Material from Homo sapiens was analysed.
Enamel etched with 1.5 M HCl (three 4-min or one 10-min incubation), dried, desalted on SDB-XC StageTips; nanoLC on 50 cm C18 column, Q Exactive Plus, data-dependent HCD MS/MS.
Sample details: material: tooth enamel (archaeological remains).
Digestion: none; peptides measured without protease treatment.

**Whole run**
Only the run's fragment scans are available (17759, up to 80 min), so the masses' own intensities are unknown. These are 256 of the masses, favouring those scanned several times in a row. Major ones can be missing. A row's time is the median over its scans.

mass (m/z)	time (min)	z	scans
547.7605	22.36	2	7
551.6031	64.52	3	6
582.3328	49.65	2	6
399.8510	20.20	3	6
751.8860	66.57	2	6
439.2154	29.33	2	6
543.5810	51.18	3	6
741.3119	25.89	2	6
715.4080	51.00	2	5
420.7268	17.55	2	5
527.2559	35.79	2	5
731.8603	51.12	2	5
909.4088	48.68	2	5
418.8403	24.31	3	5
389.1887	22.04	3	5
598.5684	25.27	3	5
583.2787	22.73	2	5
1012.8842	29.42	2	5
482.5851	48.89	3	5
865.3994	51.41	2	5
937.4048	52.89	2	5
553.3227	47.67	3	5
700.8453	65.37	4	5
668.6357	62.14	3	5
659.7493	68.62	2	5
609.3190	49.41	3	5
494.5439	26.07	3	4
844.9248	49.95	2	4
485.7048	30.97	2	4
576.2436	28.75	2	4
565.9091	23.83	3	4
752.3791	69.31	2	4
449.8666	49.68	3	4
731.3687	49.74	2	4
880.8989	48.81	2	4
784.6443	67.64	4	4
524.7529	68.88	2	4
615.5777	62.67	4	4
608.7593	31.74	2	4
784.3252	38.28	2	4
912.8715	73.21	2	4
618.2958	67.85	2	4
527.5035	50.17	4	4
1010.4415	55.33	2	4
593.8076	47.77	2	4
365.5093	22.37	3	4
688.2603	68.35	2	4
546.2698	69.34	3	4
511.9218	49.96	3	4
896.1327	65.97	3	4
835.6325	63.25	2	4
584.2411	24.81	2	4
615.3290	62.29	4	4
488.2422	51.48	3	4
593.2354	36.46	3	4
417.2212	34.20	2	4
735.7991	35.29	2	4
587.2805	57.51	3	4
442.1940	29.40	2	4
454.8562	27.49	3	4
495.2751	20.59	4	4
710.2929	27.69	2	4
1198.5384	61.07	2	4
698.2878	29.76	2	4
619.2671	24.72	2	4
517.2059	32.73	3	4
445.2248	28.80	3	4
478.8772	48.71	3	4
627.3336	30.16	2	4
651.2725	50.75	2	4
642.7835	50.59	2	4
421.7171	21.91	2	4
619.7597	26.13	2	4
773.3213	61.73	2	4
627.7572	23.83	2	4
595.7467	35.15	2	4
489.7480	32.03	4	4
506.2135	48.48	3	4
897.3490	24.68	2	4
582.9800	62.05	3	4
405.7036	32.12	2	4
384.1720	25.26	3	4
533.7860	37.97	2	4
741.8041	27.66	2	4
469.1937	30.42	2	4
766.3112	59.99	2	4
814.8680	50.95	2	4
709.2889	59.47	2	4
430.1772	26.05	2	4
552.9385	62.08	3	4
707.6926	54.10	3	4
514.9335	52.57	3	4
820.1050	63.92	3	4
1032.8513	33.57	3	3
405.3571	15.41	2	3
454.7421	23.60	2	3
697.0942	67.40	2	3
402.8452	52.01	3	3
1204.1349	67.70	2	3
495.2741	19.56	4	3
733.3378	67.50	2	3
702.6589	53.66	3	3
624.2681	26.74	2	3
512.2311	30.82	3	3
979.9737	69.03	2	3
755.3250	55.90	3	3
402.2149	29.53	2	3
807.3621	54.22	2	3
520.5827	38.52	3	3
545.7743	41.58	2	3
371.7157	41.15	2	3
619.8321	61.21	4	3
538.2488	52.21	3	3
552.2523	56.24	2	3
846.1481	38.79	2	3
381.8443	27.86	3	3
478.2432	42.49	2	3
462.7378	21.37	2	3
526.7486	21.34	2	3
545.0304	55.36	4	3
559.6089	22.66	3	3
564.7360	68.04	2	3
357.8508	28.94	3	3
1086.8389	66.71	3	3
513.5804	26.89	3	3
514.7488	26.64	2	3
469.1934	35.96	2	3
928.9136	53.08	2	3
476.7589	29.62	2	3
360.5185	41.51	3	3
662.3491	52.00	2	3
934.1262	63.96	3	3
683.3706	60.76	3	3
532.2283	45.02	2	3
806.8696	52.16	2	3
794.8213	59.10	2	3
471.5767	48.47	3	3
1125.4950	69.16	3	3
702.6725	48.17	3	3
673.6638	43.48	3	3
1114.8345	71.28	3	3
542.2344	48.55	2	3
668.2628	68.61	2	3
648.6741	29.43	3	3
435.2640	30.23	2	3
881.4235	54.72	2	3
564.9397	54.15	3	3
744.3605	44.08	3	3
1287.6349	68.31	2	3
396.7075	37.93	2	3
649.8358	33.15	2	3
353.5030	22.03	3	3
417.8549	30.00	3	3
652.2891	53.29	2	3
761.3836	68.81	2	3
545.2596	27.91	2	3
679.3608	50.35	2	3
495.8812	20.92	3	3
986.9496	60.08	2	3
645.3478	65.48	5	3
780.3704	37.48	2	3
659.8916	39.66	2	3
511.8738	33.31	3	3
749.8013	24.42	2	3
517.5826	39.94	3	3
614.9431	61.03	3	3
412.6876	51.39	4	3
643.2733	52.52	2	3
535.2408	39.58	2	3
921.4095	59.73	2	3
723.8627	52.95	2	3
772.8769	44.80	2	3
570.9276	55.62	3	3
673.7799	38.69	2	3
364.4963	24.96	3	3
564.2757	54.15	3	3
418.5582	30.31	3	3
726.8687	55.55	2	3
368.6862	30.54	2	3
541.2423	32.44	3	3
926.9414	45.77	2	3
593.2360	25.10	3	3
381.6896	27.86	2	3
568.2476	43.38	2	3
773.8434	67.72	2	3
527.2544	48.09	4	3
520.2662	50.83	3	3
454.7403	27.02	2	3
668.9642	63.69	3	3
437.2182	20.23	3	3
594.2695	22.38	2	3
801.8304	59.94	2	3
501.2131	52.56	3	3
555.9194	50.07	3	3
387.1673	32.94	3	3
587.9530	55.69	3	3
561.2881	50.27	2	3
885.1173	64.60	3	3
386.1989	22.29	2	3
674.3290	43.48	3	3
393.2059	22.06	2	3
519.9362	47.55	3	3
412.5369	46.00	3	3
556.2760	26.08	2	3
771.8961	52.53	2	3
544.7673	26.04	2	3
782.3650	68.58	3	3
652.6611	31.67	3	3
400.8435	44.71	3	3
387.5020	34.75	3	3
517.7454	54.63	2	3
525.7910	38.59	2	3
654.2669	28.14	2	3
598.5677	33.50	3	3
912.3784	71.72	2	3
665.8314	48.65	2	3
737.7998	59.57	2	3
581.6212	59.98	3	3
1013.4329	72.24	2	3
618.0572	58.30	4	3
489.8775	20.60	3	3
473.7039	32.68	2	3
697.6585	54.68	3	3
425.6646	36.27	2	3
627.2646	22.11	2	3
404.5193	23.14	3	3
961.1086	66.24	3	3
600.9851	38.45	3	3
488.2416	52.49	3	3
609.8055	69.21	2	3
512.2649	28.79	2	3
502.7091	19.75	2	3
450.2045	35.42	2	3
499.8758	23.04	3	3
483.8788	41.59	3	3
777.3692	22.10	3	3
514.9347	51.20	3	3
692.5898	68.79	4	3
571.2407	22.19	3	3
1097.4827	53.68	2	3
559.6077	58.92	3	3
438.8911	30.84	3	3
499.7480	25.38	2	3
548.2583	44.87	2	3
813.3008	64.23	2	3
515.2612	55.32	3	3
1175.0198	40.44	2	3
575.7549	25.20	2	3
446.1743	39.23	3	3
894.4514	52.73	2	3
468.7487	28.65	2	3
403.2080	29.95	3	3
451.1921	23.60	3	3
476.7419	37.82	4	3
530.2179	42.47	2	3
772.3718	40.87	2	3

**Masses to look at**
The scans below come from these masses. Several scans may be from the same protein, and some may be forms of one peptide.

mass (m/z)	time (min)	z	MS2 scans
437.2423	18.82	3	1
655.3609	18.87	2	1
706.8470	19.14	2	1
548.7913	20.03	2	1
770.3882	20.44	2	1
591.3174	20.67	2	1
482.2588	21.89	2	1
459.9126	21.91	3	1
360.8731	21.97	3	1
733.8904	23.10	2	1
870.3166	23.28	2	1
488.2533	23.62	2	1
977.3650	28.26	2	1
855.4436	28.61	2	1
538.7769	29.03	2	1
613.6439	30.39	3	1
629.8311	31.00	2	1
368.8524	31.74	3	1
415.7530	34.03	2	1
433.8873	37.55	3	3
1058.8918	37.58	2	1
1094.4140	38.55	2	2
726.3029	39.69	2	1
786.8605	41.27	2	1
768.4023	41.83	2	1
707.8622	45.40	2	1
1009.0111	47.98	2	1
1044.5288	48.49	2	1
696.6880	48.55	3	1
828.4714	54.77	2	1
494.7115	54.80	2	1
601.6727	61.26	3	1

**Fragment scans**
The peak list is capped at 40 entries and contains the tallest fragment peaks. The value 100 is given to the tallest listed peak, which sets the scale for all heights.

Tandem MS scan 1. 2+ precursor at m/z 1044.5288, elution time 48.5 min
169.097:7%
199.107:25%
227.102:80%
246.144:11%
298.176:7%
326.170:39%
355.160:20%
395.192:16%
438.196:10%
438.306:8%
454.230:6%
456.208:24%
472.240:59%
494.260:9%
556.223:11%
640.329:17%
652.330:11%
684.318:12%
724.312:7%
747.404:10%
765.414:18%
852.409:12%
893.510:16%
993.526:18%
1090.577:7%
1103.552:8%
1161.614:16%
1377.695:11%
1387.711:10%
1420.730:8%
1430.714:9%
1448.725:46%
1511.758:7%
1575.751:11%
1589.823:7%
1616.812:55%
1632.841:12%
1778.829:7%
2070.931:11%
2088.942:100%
What each peak is:
227.102: b2
472.240: y5
1616.812: b15
1448.725: b13
326.170: PEV internal
199.107: a2
456.208: b4
355.160: b3
765.414: b7
640.329: y7
893.510: b8
395.192: PAPE internal
1632.841: y16
1377.695: b12
556.223: PEEEA internal
652.330: b6
246.144: y3
747.404: b7-H2O
438.196: b4-H2O
494.260: PAPEV internal
1430.714: b13-H2O
438.306: PVLK internal
1420.730: a13
298.176: TPV internal
169.097: AP internal
454.230: y5-H2O
Matches:
- PEQTPVLKPEEEAPAPEVGA (99%)
Protein: Vitronectin (VTN, P04004)

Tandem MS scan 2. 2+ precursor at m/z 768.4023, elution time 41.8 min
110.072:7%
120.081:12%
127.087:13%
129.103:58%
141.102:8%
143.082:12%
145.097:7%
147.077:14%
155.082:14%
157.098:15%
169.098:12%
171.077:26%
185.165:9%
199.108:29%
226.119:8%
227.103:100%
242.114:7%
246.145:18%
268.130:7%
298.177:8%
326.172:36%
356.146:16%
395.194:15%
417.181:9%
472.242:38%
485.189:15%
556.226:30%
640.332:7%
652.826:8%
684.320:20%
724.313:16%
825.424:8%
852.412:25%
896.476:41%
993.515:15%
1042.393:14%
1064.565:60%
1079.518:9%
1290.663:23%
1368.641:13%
Compared with scan 1, this peptide measures about 552.25 Da lighter. The peaks in common include scan 1's y3, y5 and y7. Shifted by that mass: scan 1's b13 to 896.476 (b8 here), b15 to 1064.565 (b10 here).
What each peak is:
1064.565: b10
896.476: b8
472.242: y5
326.172: PEV internal
556.226: PEEEA internal
1290.663: b12
246.145: y3
356.146: PEE internal
485.189: PEEE internal
395.194: PAPE internal
147.077: y2
185.165: a2
640.332: y7
Matches:
- VLKPEEEAPAPEVGA (90%)
Protein: Vitronectin (VTN, P04004)

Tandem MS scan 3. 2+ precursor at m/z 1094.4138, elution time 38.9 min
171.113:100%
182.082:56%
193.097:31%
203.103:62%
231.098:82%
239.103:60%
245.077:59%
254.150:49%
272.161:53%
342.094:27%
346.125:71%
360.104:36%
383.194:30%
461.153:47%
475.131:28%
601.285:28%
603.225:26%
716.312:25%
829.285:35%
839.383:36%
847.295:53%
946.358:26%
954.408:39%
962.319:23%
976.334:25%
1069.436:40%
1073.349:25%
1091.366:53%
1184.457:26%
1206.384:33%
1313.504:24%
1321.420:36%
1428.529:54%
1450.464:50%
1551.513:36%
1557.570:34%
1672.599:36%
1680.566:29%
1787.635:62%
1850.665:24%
What each peak is:
171.113: b2
231.098: TE internal
346.125: TED internal
203.103: TE-CO internal
1787.635: y15
239.103: y2
245.077: ED internal
182.082: y1
1428.529: y12
272.161: b3
254.150: b3-H2O
461.153: TEDD internal
1069.436: y9
954.408: y8
839.383: y7
360.104: EDD internal
1672.599: y14
1557.570: y13
383.194: b4-H2O
475.131: DDED internal
342.094: EDD-H2O internal
1184.457: y10
1313.504: y11
1850.665: b16
Matches:
- AVTEDDEDEDDDKEDEVGY (99%)
Protein: Testican-1 (SPOCK1, Q08629)

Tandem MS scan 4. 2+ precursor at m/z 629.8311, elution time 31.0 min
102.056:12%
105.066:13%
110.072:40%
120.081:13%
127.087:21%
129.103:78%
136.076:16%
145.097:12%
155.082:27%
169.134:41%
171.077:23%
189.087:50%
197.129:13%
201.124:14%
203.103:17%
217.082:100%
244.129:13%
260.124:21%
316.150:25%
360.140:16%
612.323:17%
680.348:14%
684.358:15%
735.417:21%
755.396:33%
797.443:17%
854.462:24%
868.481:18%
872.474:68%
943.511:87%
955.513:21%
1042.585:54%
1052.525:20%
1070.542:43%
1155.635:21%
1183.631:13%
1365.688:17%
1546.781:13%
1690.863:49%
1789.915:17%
What each peak is:
217.082: b2
943.511: y8
872.474: y7
1042.585: y9
189.087: a2
1070.542: b9
110.072: imm. H
316.150: b3
854.462: y7-H2O
735.417: y6
1155.635: a10
955.513: b8
1052.525: b9-H2O
680.348: b6
1183.631: b10
120.081: imm. F
244.129: KD internal
102.056: imm. E
Matches:
- SEVAHRFKDLG (99%)
Protein: Albumin (ALB, P02768)

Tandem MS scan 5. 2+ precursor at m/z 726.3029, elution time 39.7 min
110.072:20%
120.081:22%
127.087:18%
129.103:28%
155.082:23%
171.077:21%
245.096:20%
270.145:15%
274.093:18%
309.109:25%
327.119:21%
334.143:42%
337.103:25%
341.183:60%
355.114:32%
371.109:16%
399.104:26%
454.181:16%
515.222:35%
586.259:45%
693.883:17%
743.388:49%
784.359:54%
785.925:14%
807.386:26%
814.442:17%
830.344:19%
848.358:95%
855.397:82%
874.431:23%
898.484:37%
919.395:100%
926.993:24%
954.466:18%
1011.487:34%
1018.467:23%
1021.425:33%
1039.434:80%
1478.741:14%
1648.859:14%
What each peak is: no ion series assigned
Matches: none found

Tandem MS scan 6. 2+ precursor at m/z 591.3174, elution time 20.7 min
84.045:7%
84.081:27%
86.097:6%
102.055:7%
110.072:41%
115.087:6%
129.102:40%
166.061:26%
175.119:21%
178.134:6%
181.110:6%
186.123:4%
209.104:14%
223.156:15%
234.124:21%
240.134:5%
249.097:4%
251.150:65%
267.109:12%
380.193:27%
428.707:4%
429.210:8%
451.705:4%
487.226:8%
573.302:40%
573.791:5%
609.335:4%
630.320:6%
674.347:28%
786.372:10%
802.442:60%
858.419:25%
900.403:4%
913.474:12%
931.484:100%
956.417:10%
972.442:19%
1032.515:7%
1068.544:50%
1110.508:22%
What each peak is:
931.484: y8
251.150: b2
802.442: y7
1068.544: y9
110.072: imm. H
573.302: y5
674.347: y6
84.081: imm. K-NH3
380.193: b3
175.119: y1
223.156: a2
267.109: HE internal
913.474: y8-H2O
84.045: imm. E-H2O
102.055: imm. E
86.097: imm. L/I
609.335: b5
249.097: HE-H2O internal
Matches:
- LHEKTPVSDR (99%)
Protein: Albumin (ALB, P02768)

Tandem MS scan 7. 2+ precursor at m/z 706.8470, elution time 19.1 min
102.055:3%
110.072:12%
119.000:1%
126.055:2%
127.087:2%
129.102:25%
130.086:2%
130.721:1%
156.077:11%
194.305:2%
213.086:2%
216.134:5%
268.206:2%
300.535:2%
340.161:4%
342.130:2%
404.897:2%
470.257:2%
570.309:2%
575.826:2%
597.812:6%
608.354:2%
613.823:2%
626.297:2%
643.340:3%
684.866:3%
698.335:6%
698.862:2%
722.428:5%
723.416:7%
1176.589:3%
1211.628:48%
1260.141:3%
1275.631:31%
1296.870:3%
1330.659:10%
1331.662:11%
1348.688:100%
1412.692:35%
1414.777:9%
What each peak is: no ion series assigned
Matches: no confident match

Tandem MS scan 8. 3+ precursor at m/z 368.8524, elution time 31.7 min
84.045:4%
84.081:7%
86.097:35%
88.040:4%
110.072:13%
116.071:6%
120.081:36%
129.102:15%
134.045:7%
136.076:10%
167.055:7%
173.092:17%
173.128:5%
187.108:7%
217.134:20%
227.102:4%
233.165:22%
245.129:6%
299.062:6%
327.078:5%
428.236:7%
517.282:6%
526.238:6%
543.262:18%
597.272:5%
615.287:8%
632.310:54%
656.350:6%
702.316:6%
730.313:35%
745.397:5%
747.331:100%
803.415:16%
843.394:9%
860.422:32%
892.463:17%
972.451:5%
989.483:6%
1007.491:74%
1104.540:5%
What each peak is:
120.081: imm. F
860.422: y10
217.134: a2
173.092: y2
245.129: b2
116.071: y1
989.483: b11
1104.540: parent
972.451: b11-NH3
Matches:
- FPGGSGTTRAGP (80%)

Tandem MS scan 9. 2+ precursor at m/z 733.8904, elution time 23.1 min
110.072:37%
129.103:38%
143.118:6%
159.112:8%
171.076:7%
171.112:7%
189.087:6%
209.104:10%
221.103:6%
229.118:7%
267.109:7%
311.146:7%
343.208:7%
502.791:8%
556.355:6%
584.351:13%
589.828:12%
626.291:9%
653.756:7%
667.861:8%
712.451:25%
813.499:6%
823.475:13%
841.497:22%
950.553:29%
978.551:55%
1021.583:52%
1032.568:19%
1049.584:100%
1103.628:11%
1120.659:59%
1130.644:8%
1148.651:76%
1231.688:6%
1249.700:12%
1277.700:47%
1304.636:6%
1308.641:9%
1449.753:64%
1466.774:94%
What each peak is: no ion series assigned
Matches: no confident match

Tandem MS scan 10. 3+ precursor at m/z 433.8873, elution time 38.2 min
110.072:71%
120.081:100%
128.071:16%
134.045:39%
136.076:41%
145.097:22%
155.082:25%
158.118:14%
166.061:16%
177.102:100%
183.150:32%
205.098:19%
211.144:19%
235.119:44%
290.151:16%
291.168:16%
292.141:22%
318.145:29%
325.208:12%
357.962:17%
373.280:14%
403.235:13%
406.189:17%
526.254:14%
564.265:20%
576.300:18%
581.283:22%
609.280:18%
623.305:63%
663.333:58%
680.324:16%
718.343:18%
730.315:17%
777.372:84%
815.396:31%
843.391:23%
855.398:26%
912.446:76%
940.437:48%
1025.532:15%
What each peak is: no ion series assigned
Matches: no confident match

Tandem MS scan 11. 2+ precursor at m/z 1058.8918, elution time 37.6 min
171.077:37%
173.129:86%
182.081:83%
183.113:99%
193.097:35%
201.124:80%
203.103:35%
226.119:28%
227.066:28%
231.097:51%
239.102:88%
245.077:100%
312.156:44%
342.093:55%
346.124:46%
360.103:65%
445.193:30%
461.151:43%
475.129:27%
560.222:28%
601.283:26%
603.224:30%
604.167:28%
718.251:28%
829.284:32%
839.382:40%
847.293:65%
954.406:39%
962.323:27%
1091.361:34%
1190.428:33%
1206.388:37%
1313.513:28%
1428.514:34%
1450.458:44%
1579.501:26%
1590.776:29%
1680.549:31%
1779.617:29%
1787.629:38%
Against scan 3, this peptide measures about 71.04 Da lighter. The peaks in common include scan 3's y1, y2, y7, y8, y11 and y15. Shifted by that mass: scan 3's b3 to 201.124 (b2 here), b16 to 1779.617 (b15 here).
What each peak is:
245.077: ED internal
183.113: b2-H2O
239.102: y2
173.129: a2
182.081: y1
201.124: b2
360.103: EDD internal
342.093: EDD-H2O internal
231.097: TE internal
346.124: TED internal
312.156: b3-H2O
461.151: TEDD internal
839.382: y7
954.406: y8
1787.629: y15
203.103: TE-CO internal
445.193: b4
1779.617: b15
560.222: b5
1313.513: y11
227.066: ED-H2O internal
475.129: DDED internal
Matches:
- VTEDDEDEDDDKEDEVGY (99%)
Protein: Testican-1 (SPOCK1, Q08629)

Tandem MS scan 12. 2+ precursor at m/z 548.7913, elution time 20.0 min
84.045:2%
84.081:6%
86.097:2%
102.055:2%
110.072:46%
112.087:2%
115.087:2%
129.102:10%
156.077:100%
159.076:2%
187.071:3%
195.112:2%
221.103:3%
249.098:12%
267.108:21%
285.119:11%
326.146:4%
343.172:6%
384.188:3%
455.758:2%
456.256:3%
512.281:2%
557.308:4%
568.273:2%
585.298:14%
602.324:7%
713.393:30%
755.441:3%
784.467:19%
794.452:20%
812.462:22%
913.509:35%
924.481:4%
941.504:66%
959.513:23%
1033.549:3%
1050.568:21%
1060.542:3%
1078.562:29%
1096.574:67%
What each peak is:
156.077: y1
1096.574: parent
941.504: b8
110.072: imm. H
913.509: a8
713.393: b6
812.462: b7
267.108: y2-H2O
794.452: b7-H2O
784.467: a7
585.298: b5
285.119: y2
84.081: imm. K-NH3
343.172: b3
924.481: b8-NH3
326.146: b3-NH3
187.071: b2
456.256: b4
384.188: y3
159.076: a2
512.281: y4
102.055: imm. E
84.045: imm. E-H2O
455.758: y7^2+
86.097: imm. L/I
112.087: imm. R-NH3
568.273: b5-NH3
Matches:
- GERIEKVEH (99%)
Protein: Beta-2-microglobulin (B2M, P61769)

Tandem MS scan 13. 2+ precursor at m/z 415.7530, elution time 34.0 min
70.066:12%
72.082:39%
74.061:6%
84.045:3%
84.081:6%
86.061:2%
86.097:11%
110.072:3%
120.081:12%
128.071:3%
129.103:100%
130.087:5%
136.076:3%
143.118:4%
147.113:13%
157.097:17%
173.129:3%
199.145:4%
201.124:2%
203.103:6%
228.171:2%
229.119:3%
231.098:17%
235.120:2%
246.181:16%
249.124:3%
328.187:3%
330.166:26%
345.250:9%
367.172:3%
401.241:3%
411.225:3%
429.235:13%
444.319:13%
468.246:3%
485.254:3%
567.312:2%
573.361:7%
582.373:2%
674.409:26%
What each peak is:
129.103: a2
72.082: imm. V
674.409: y6
330.166: VTE internal
231.098: TE internal
157.097: b2
246.181: y2
429.235: VTEV internal
444.319: y4
147.113: y1
345.250: y3
573.361: y5
203.103: TE-CO internal
74.061: imm. T
84.081: imm. K-NH3
130.087: y1-NH3
199.145: VV internal
84.045: imm. E-H2O
229.119: EV internal
468.246: b5-H2O
173.129: VT-CO internal
328.187: EVV internal
201.124: VT internal
228.171: y2-H2O
567.312: b6-H2O
Matches:
- GVTEVVVK (98%)
Protein: Clusterin (CLU, P10909)

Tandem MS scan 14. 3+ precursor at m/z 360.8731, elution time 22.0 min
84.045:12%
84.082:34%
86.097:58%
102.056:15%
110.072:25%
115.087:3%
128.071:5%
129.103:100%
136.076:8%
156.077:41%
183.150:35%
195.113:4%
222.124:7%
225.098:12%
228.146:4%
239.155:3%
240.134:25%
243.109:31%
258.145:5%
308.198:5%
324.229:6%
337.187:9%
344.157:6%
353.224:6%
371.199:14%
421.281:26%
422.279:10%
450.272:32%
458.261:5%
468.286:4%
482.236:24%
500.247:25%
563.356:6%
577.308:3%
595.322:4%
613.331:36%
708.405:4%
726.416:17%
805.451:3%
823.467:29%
What each peak is:
86.097: imm. L/I
156.077: y1
613.331: y5
84.082: imm. K-NH3
450.272: b4-H2O
243.109: y2
823.467: y7
500.247: y4
110.072: imm. H
240.134: b2-H2O
482.236: y4-H2O
726.416: y6
102.056: a1
225.098: y2-H2O
84.045: imm. E-H2O
337.187: b3-H2O
324.229: PLL internal
563.356: b5-H2O
458.261: LEKS internal
258.145: b2
468.286: b4
708.405: y6-H2O
595.322: y5-H2O
805.451: y7-H2O
Matches:
- EKPLLEKSH (99%)
Protein: Albumin (ALB, P02768)

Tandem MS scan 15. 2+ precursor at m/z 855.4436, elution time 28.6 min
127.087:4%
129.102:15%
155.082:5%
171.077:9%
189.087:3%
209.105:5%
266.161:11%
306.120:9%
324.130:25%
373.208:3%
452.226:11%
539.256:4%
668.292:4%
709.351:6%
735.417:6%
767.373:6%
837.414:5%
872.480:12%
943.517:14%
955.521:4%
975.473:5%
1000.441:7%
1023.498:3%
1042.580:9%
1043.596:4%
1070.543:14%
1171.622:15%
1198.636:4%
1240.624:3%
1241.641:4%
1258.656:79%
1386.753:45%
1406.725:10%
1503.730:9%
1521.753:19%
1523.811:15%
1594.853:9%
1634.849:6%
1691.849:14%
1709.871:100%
Against scan 4, this peptide measures about 451.22 Da heavier. Shared peaks include that scan's y6, y7, y8 and y9. Moved by the same mass: scan 4's b2 to 668.292 (b6 here), b3 to 767.373 (b7 here), b8 to 1406.725 (b12 here), b9 to 1521.753 (b13 here), b10 to 1634.849 (b14 here).
What each peak is:
1709.871: parent
1258.656: y11
1386.753: y12
324.130: b3
1521.753: b13
1523.811: y13
1171.622: y10
943.517: y8
872.480: y7
452.226: b4
266.161: HK internal
1406.725: b12
306.120: b3-H2O
1594.853: y14
1042.580: y9
1503.730: b13-H2O
1634.849: b14
735.417: y6
767.373: b7
209.105: AH internal
975.473: b9
1241.641: y11-NH3
668.292: b6
539.256: b5
1240.624: y11-H2O
Matches:
- DAHKSEVAHRFKDLG (99%)
Protein: Albumin (ALB, P02768)

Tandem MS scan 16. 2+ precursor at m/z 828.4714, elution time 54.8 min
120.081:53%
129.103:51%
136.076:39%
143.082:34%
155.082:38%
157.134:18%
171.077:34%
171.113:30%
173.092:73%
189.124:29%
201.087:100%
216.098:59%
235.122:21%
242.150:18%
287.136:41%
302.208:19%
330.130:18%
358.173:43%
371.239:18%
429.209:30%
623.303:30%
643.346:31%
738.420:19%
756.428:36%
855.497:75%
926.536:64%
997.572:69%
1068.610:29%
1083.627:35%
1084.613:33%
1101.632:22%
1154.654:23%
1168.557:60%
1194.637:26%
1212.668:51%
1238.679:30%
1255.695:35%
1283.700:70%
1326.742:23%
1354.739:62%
What each peak is:
201.087: b2
855.497: b8
173.092: a2
1283.700: b13
997.572: b10
926.536: b9
1354.739: b14
216.098: SQ internal
1212.668: b12
358.173: AASQ internal
287.136: ASQ internal
756.428: b7
143.082: AA internal
1084.613: b11
643.346: b6
171.113: y2-H2O
189.124: y2
1194.637: b12-H2O
1326.742: a14
738.420: b7-H2O
302.208: y3
242.150: VAA internal
330.130: b3
Matches:
- AEEGKKLVAASQAALGL (99%)
Protein: Albumin (ALB, P02768)

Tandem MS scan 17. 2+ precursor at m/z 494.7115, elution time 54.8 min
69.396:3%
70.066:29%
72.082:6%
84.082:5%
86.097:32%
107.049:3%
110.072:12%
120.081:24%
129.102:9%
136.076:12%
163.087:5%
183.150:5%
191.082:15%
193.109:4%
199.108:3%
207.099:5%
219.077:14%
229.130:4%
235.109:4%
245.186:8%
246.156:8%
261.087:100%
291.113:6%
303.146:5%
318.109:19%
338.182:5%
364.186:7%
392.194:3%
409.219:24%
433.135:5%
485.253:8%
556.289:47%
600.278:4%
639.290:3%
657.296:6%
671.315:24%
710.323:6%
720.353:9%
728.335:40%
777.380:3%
What each peak is:
556.289: y8
70.066: imm. P
671.315: y9
318.109: b3
485.253: y7
433.135: b4
229.130: y3
Matches:
- MADDAGAAGGPG-(amid) (90%)
Protein: Small ribosomal subunit protein uS5 (RPS2, P15880)

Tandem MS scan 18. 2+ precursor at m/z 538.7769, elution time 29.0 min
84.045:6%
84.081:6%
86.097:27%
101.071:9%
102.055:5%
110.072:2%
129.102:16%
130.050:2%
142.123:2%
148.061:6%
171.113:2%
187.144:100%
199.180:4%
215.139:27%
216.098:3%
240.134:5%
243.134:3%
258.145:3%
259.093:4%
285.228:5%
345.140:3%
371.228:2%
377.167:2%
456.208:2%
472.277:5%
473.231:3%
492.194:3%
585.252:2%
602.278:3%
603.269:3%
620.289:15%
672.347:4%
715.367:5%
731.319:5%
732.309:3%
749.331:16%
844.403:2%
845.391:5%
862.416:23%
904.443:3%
What each peak is:
187.144: a2
215.139: b2
86.097: imm. L/I
862.416: y7
749.331: y6
620.289: y5
84.045: imm. E-H2O
148.061: y1
84.081: imm. K-NH3
472.277: IEKT internal
240.134: EK-H2O internal
845.391: y7-NH3
731.319: y6-H2O
102.055: imm. E
259.093: y2-H2O
345.140: TNE internal
602.278: y5-H2O
732.309: y6-NH3
243.134: IE internal
258.145: EK internal
492.194: y4
216.098: TN internal
371.228: IEK internal
130.050: y1-H2O
844.403: y7-H2O
Matches:
- TLIEKTNEE (99%)
Protein: Clusterin (CLU, P10909)

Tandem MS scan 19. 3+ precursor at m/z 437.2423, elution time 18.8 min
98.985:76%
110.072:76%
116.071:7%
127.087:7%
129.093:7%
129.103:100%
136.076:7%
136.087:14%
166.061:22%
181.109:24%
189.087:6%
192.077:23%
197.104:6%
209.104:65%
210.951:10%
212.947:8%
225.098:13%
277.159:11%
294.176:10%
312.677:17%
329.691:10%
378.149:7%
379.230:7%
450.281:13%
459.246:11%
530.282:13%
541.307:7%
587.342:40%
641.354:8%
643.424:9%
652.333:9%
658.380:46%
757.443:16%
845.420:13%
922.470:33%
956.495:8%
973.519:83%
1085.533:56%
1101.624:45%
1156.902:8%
What each peak is:
129.103: y1-H2O
973.519: y8
110.072: imm. H
209.104: b2
658.380: y5
1101.624: y9
587.342: y4
181.109: a2
757.443: y6
450.281: y3
277.159: y2-NH3
294.176: y2
329.691: y5^2+
652.333: b6
641.354: y5-NH3
956.495: y8-NH3
379.230: y6^2+
Matches:
- AHKSEVAHRFK (99%)
Protein: Albumin (ALB, P02768)

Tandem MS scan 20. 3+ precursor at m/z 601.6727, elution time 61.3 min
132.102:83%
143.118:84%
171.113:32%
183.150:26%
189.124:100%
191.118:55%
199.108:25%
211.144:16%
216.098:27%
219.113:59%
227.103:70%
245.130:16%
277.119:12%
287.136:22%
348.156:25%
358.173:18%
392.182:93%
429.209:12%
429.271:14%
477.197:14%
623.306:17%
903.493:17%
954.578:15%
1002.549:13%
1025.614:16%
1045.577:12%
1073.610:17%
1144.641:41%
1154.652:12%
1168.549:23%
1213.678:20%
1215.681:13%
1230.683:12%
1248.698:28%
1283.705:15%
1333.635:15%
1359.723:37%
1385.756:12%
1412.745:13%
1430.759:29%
Compared with scan 16, the neutral mass is about 147.07 Da heavier. The peaks in common include scan 16's y2. Moved by the same mass: that scan's b2 to 348.156 (b3 here), b3 to 477.197 (b4 here), b7 to 903.493 (b8 here), b8 to 1002.549 (b9 here), b9 to 1073.610 (b10 here).
What each peak is:
189.124: y2
132.102: y1
219.113: b2
191.118: a2
1144.641: b11
1359.723: b13
171.113: y2-H2O
1430.759: b14
216.098: SQ internal
348.156: b3
287.136: ASQ internal
1213.678: b12-H2O
358.173: AASQ internal
1073.610: b10
903.493: b8
477.197: b4
1412.745: b14-H2O
1002.549: b9
Matches:
- FAEEGKKLVAASQAALGL (99%)
Protein: Albumin (ALB, P02768)

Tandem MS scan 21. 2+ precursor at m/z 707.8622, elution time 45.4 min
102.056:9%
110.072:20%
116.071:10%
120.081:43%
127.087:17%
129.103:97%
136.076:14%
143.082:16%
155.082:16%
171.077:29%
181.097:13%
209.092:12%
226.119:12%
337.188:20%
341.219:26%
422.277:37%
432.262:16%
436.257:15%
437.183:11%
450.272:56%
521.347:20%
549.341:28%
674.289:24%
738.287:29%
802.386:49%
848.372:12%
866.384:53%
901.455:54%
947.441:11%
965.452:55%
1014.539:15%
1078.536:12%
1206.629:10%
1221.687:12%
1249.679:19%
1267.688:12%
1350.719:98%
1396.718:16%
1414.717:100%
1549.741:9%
What each peak is:
1414.717: parent
450.272: b4
965.452: y7
901.455: y7-CH4SO
866.384: y6
802.386: y6-CH4SO
422.277: a4
738.287: y5
549.341: b5
674.289: y5-CH4SO
521.347: a5
337.188: b3
1249.679: b10
432.262: b7^2+
1014.539: y8-CH4SO
181.097: a2
848.372: y6-H2O
209.092: b2
1078.536: y8
437.183: y3
947.441: y7-H2O
1206.629: y9
102.056: y1-CH4SO
Matches:
- (pyro)-QPKIVKWDRDM(ox) (99%)
Protein: Beta-2-microglobulin (B2M, P61769)

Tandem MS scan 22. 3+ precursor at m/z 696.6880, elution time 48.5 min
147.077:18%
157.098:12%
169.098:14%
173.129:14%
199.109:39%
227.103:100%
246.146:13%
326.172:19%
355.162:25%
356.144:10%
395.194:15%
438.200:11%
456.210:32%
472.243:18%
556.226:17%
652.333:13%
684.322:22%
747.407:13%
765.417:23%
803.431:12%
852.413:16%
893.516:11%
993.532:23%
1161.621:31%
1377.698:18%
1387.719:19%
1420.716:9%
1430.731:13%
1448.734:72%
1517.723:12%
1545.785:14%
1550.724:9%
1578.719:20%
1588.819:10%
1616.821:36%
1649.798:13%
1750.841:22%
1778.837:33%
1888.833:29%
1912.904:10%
The same neutral mass as scan 1, at another charge and at about the same time. The peaks in common include that scan's b6, b7, b8, b12, b13, b15, y3 and y5.
What each peak is:
227.103: b2
1448.734: b13
199.109: a2
1616.821: b15
456.210: b4
355.162: b3
765.417: b7
326.172: PEV internal
472.243: y5
147.077: y2
1377.698: b12
556.226: PEEEA internal
395.194: PAPE internal
169.098: AP internal
1545.785: b14
246.146: y3
747.407: b7-H2O
1430.731: b13-H2O
652.333: b6
157.098: VG internal
438.200: b4-H2O
893.516: b8
1588.819: a15
356.144: PEE internal
Matches:
- PEQTPVLKPEEEAPAPEVGA (99%)
Protein: Vitronectin (VTN, P04004)

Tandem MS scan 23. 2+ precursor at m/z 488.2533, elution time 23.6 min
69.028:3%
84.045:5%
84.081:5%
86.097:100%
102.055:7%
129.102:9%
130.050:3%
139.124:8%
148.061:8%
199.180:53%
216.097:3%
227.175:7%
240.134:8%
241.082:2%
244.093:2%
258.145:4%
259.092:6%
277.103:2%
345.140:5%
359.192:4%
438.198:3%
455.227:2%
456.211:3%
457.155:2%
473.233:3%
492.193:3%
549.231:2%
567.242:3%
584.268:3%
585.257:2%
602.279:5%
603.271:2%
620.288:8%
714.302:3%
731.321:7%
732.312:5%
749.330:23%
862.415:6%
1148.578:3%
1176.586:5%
Against scan 18, this peptide measures about 101.05 Da lighter. Shared peaks include scan 18's y1, y4, y5, y6 and y7.
What each peak is:
86.097: imm. L/I
199.180: a2
749.330: y6
240.134: EK-H2O internal
620.288: y5
148.061: y1
227.175: b2
102.055: imm. E
731.321: y6-H2O
259.092: y2-H2O
862.415: y7
602.279: y5-H2O
84.045: imm. E-H2O
84.081: imm. K-NH3
345.140: TNE internal
258.145: EK internal
359.192: EKT internal
130.050: y1-H2O
473.233: EKTN internal
492.193: y4
216.097: TN internal
277.103: y2
244.093: NE internal
Matches:
- LIEKTNEE (99%)
Protein: Clusterin (CLU, P10909)

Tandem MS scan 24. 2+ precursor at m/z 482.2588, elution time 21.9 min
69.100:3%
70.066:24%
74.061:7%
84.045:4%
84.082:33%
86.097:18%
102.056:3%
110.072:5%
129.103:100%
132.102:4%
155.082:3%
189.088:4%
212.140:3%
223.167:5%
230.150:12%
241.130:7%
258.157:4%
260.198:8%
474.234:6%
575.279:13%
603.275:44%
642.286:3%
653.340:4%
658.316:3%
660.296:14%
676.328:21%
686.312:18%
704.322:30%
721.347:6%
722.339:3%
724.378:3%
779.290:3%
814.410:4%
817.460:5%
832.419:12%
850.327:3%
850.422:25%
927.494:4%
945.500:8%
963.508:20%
What each peak is:
603.275: b5
84.082: imm. K-NH3
704.322: b6
676.328: a6
963.508: parent
86.097: imm. L/I
686.312: b6-H2O
575.279: a5
832.419: b7
260.198: y2
74.061: a1
241.130: b2-NH3
474.234: b4
258.157: b2
132.102: y1
814.410: b7-H2O
84.045: imm. E-H2O
102.056: imm. E
Matches:
- TRESETKL (90%)
Protein: Clusterin (CLU, P10909)

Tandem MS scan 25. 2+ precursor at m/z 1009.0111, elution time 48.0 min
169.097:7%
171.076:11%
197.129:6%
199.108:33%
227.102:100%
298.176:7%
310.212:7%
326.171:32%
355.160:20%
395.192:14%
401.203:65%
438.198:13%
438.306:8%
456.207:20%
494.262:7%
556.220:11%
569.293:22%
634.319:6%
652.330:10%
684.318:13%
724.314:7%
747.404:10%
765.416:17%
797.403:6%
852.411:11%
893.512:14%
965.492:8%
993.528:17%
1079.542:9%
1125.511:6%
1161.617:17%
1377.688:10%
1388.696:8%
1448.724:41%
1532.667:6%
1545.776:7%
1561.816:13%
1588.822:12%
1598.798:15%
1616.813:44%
Relative to scan 22, the neutral mass is about 71.03 Da lighter. Recurring here: scan 22's b4, b6, b7, b8, b12, b13, b14 and b15. Moved by the same mass: that scan's y5 to 401.203 (y4 here).
What each peak is:
227.102: b2
401.203: y4
1616.813: b15
1448.724: b13
199.108: a2
326.171: PEV internal
569.293: y6
355.160: b3
456.207: b4
765.416: b7
1598.798: b15-H2O
893.512: b8
395.192: PAPE internal
1561.816: y15
438.198: b4-H2O
1588.822: a15
556.220: PEEEA internal
747.404: b7-H2O
1377.688: b12
652.330: b6
438.306: PVLK internal
494.262: PAPEV internal
310.212: PVL internal
169.097: AP internal
1545.776: b14
298.176: TPV internal
197.129: PV internal
634.319: b6-H2O
Matches:
- PEQTPVLKPEEEAPAPEVG (99%)
Protein: Vitronectin (VTN, P04004)

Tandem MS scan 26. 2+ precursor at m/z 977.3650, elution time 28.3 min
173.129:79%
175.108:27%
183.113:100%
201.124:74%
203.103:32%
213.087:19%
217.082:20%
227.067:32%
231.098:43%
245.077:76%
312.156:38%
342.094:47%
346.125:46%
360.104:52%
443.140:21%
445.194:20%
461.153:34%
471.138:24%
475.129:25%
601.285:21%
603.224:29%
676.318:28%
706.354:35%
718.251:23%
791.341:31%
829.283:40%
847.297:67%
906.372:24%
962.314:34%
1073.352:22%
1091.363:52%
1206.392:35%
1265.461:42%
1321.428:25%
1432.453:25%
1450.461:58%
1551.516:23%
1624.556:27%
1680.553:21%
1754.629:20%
Relative to scan 11, this peptide measures about 163.05 Da lighter. Shared peaks include that scan's b2 and b4. Shifted by that mass: scan 11's y7 to 676.318 (y6 here), y8 to 791.341 (y7 here), y15 to 1624.556 (y14 here).
What each peak is:
183.113: b2-H2O
173.129: a2
201.124: b2
360.104: EDD internal
342.094: EDD-H2O internal
346.125: TED internal
1265.461: y11
312.156: b3-H2O
461.153: TEDD internal
791.341: y7
676.318: y6
175.108: y2
1624.556: y14
475.129: DDED internal
906.372: y8
445.194: b4
Matches:
- VTEDDEDEDDDKEDEVG (99%)
Protein: Testican-1 (SPOCK1, Q08629)

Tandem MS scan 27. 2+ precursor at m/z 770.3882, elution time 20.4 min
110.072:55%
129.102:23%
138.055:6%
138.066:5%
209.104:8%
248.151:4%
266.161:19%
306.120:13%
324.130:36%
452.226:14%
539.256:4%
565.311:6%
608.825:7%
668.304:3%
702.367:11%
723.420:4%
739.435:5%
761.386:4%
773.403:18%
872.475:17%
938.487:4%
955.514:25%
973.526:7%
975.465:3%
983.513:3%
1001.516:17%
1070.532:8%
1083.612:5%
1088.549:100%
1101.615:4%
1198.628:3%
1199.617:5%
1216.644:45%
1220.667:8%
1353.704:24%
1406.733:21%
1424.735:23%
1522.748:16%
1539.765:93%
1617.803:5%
Compared with scan 15, the neutral mass is about 170.11 Da lighter. Recurring here: scan 15's b3, b4, b5, b6, b9 and b12. Moved by the same mass: scan 15's y6 to 565.311 (y4 here), y7 to 702.367 (y5 here), y8 to 773.403 (y6 here), y9 to 872.475 (y7 here), y10 to 1001.516 (y8 here).
What each peak is:
1088.549: y9
1539.765: parent
110.072: imm. H
1216.644: y10
324.130: b3
1353.704: y11
1424.735: y12
1406.733: b12
266.161: HK internal
773.403: y6
872.475: y7
1001.516: y8
452.226: b4
306.120: b3-H2O
702.367: y5
209.104: AH internal
1070.532: y9-H2O
608.825: y10^2+
565.311: y4
1199.617: y10-NH3
761.386: parent-H2O^2+
539.256: b5
1198.628: y10-H2O
983.513: y8-H2O
668.304: b6
975.465: b9
Matches:
- DAHKSEVAHRFKD (99%)
Protein: Albumin (ALB, P02768)

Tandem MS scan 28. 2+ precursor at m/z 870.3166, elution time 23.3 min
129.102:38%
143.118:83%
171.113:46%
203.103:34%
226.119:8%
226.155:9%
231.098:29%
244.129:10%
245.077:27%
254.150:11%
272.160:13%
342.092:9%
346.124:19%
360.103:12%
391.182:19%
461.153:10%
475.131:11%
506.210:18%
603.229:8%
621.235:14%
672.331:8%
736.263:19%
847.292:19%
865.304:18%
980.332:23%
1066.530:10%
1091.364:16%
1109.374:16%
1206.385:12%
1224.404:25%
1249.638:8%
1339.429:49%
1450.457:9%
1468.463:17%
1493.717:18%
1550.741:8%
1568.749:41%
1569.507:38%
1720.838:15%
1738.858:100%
Compared with scan 3, the neutral mass is about 448.19 Da lighter. Shared peaks include that scan's b2 and b3. Shifted by that mass: that scan's y7 to 391.182 (y3 here), y8 to 506.210 (y4 here), y9 to 621.235 (y5 here), y10 to 736.263 (y6 here), y11 to 865.304 (y7 here).
What each peak is:
143.118: a2
1339.429: y11
171.113: b2
1569.507: y13
203.103: TE-CO internal
231.098: TE internal
245.077: y2-H2O
1224.404: y10
980.332: y8
847.292: y7-H2O
391.182: y3
346.124: TED internal
736.263: y6
865.304: y7
506.210: y4
1468.463: y12
1109.374: y9
1091.364: y9-H2O
621.235: y5
272.160: b3
1206.385: y10-H2O
360.103: EDD internal
254.150: b3-H2O
475.131: DDED internal
461.153: TEDD internal
244.129: DK internal
342.092: EDD-H2O internal
1450.457: y12-H2O
603.229: y5-H2O
Matches:
- AVTEDDEDEDDDKED (99%)
Protein: Testican-1 (SPOCK1, Q08629)

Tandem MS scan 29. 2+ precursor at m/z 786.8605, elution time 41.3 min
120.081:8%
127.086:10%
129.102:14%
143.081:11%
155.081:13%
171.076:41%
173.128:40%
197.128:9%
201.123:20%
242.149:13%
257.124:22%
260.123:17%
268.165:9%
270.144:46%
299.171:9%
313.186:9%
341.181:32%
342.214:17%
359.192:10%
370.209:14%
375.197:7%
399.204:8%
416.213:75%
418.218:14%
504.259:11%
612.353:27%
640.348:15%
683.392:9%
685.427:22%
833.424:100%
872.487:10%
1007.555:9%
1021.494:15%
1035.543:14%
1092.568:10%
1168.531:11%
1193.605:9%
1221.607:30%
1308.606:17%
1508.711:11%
What each peak is:
173.128: a2
1221.607: b11
201.123: b2
1308.606: y12-CH4SO
1035.543: b9
1092.568: b10
872.487: b8
1193.605: a11
1007.555: a9
Matches:
- TVATLRETYGEM(ox)AD (90%)
Protein: Albumin (ALB, P02768)

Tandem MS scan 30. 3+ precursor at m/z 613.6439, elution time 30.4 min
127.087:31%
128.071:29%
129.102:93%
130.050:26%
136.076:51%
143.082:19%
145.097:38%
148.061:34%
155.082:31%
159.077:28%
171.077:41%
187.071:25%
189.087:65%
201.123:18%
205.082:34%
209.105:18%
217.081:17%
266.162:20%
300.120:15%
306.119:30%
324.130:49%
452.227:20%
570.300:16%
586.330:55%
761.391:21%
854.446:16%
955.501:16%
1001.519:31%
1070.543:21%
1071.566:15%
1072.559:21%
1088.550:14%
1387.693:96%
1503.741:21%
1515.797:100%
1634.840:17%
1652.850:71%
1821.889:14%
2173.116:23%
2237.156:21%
Relative to scan 15, this peptide measures about 129.04 Da heavier. The peaks in common include scan 15's b3, b4 and b14. Shifted by that mass: scan 15's y7 to 1001.519 (y8 here), y8 to 1072.559 (y9 here), y11 to 1387.693 (y12 here), y12 to 1515.797 (y13 here), y13 to 1652.850 (y14 here).
What each peak is:
1515.797: y13
1387.693: y12
1652.850: y14
189.087: SE-CO internal
324.130: b3
205.082: y2
148.061: y1
1001.519: y8
306.119: b3-H2O
159.077: a2
130.050: y1-H2O
187.071: b2
761.391: b13^2+
1072.559: y9
1503.741: b13-H2O
266.162: HK internal
452.227: b4
209.105: AH internal
1634.840: b14
217.081: SE internal
Matches:
- DAHKSEVAHRFKDLGE (99%)
Protein: Albumin (ALB, P02768)

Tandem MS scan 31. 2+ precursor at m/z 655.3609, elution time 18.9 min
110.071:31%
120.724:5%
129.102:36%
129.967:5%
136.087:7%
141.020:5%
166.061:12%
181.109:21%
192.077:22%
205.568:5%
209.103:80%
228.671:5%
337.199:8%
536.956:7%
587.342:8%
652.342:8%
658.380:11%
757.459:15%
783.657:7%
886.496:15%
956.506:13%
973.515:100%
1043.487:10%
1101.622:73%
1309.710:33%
The same neutral mass as scan 19, in a different charge state and at about the same time. Recurring here: scan 19's b2, b6, y4, y5, y8 and y9.
What each peak is:
973.515: y8
209.103: b2
1101.622: y9
129.102: y1-H2O
1309.710: parent
110.071: imm. H
181.109: a2
886.496: y7
658.380: y5
587.342: y4
652.342: b6
337.199: b3
Matches:
- AHKSEVAHRFK (99%)
Protein: Albumin (ALB, P02768)

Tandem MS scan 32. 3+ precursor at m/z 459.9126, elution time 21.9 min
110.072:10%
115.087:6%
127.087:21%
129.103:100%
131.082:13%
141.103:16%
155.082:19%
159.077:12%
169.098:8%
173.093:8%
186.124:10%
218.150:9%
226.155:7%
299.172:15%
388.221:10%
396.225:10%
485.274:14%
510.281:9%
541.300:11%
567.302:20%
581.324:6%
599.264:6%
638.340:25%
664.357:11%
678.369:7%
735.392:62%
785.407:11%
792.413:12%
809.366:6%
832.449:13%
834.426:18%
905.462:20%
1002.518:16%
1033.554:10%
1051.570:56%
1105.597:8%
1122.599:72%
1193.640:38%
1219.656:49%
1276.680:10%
What each peak is: no ion series assigned
Matches: no confident match

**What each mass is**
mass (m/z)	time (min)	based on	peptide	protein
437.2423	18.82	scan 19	AHKSEVAHRFK	ALB
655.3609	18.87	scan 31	AHKSEVAHRFK	ALB
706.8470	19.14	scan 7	unassigned	-
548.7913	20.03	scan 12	GERIEKVEH	B2M
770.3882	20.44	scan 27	DAHKSEVAHRFKD	ALB
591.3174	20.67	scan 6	LHEKTPVSDR	ALB
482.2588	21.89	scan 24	TRESETKL	CLU
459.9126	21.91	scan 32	unassigned	-
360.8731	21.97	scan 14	EKPLLEKSH	ALB
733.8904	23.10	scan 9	unassigned	-
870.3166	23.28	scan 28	AVTEDDEDEDDDKED	SPOCK1
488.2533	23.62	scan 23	LIEKTNEE	CLU
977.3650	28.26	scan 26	VTEDDEDEDDDKEDEVG	SPOCK1
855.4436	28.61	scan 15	DAHKSEVAHRFKDLG	ALB
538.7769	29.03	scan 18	TLIEKTNEE	CLU
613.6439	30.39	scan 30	DAHKSEVAHRFKDLGE	ALB
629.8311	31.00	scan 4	SEVAHRFKDLG	ALB
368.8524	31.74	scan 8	FPGGSGTTRAGP (uncertain)	-
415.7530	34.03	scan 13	GVTEVVVK	CLU
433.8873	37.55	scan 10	unassigned	-
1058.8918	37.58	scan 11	VTEDDEDEDDDKEDEVGY	SPOCK1
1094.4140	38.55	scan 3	AVTEDDEDEDDDKEDEVGY	SPOCK1
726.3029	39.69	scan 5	unassigned	-
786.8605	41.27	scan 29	TVATLRETYGEM(ox)AD	ALB
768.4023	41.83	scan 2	VLKPEEEAPAPEVGA	VTN
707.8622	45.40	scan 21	(pyro)-QPKIVKWDRDM(ox)	B2M
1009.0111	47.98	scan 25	PEQTPVLKPEEEAPAPEVG	VTN
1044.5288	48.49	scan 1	PEQTPVLKPEEEAPAPEVGA	VTN
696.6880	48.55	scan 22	PEQTPVLKPEEEAPAPEVGA	VTN
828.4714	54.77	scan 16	AEEGKKLVAASQAALGL	ALB
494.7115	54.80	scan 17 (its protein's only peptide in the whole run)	MADDAGAAGGPG-(amid)	RPS2 (rests on one peptide)
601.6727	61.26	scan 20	FAEEGKKLVAASQAALGL	ALB

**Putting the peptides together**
- Scans 1, 2, 22 and 25: 3 peptides of Vitronectin (VTN, P04004). These scans cover residues 110-129 of its 478 residues.
- Scans 3, 11, 26 and 28: 4 peptides of Testican-1 (SPOCK1, Q08629). These scans cover residues 419-437 of its 439 residues.
- Scans 4, 6, 14, 15, 16, 19, 20, 27, 29, 30 and 31: 10 peptides of Albumin (ALB, P02768). These scans cover residues 25-40, 100-113, 304-312, 487-496 and 592-609 of its 609 residues.
- Scans 12 and 21: 2 peptides of Beta-2-microglobulin (B2M, P61769). These scans cover residues 63-71 and 109-119 of its 119 residues.
- Scans 13, 18, 23 and 24: 4 peptides of Clusterin (CLU, P10909). These scans cover residues 58-66, 88-95 and 401-408 of its 449 residues.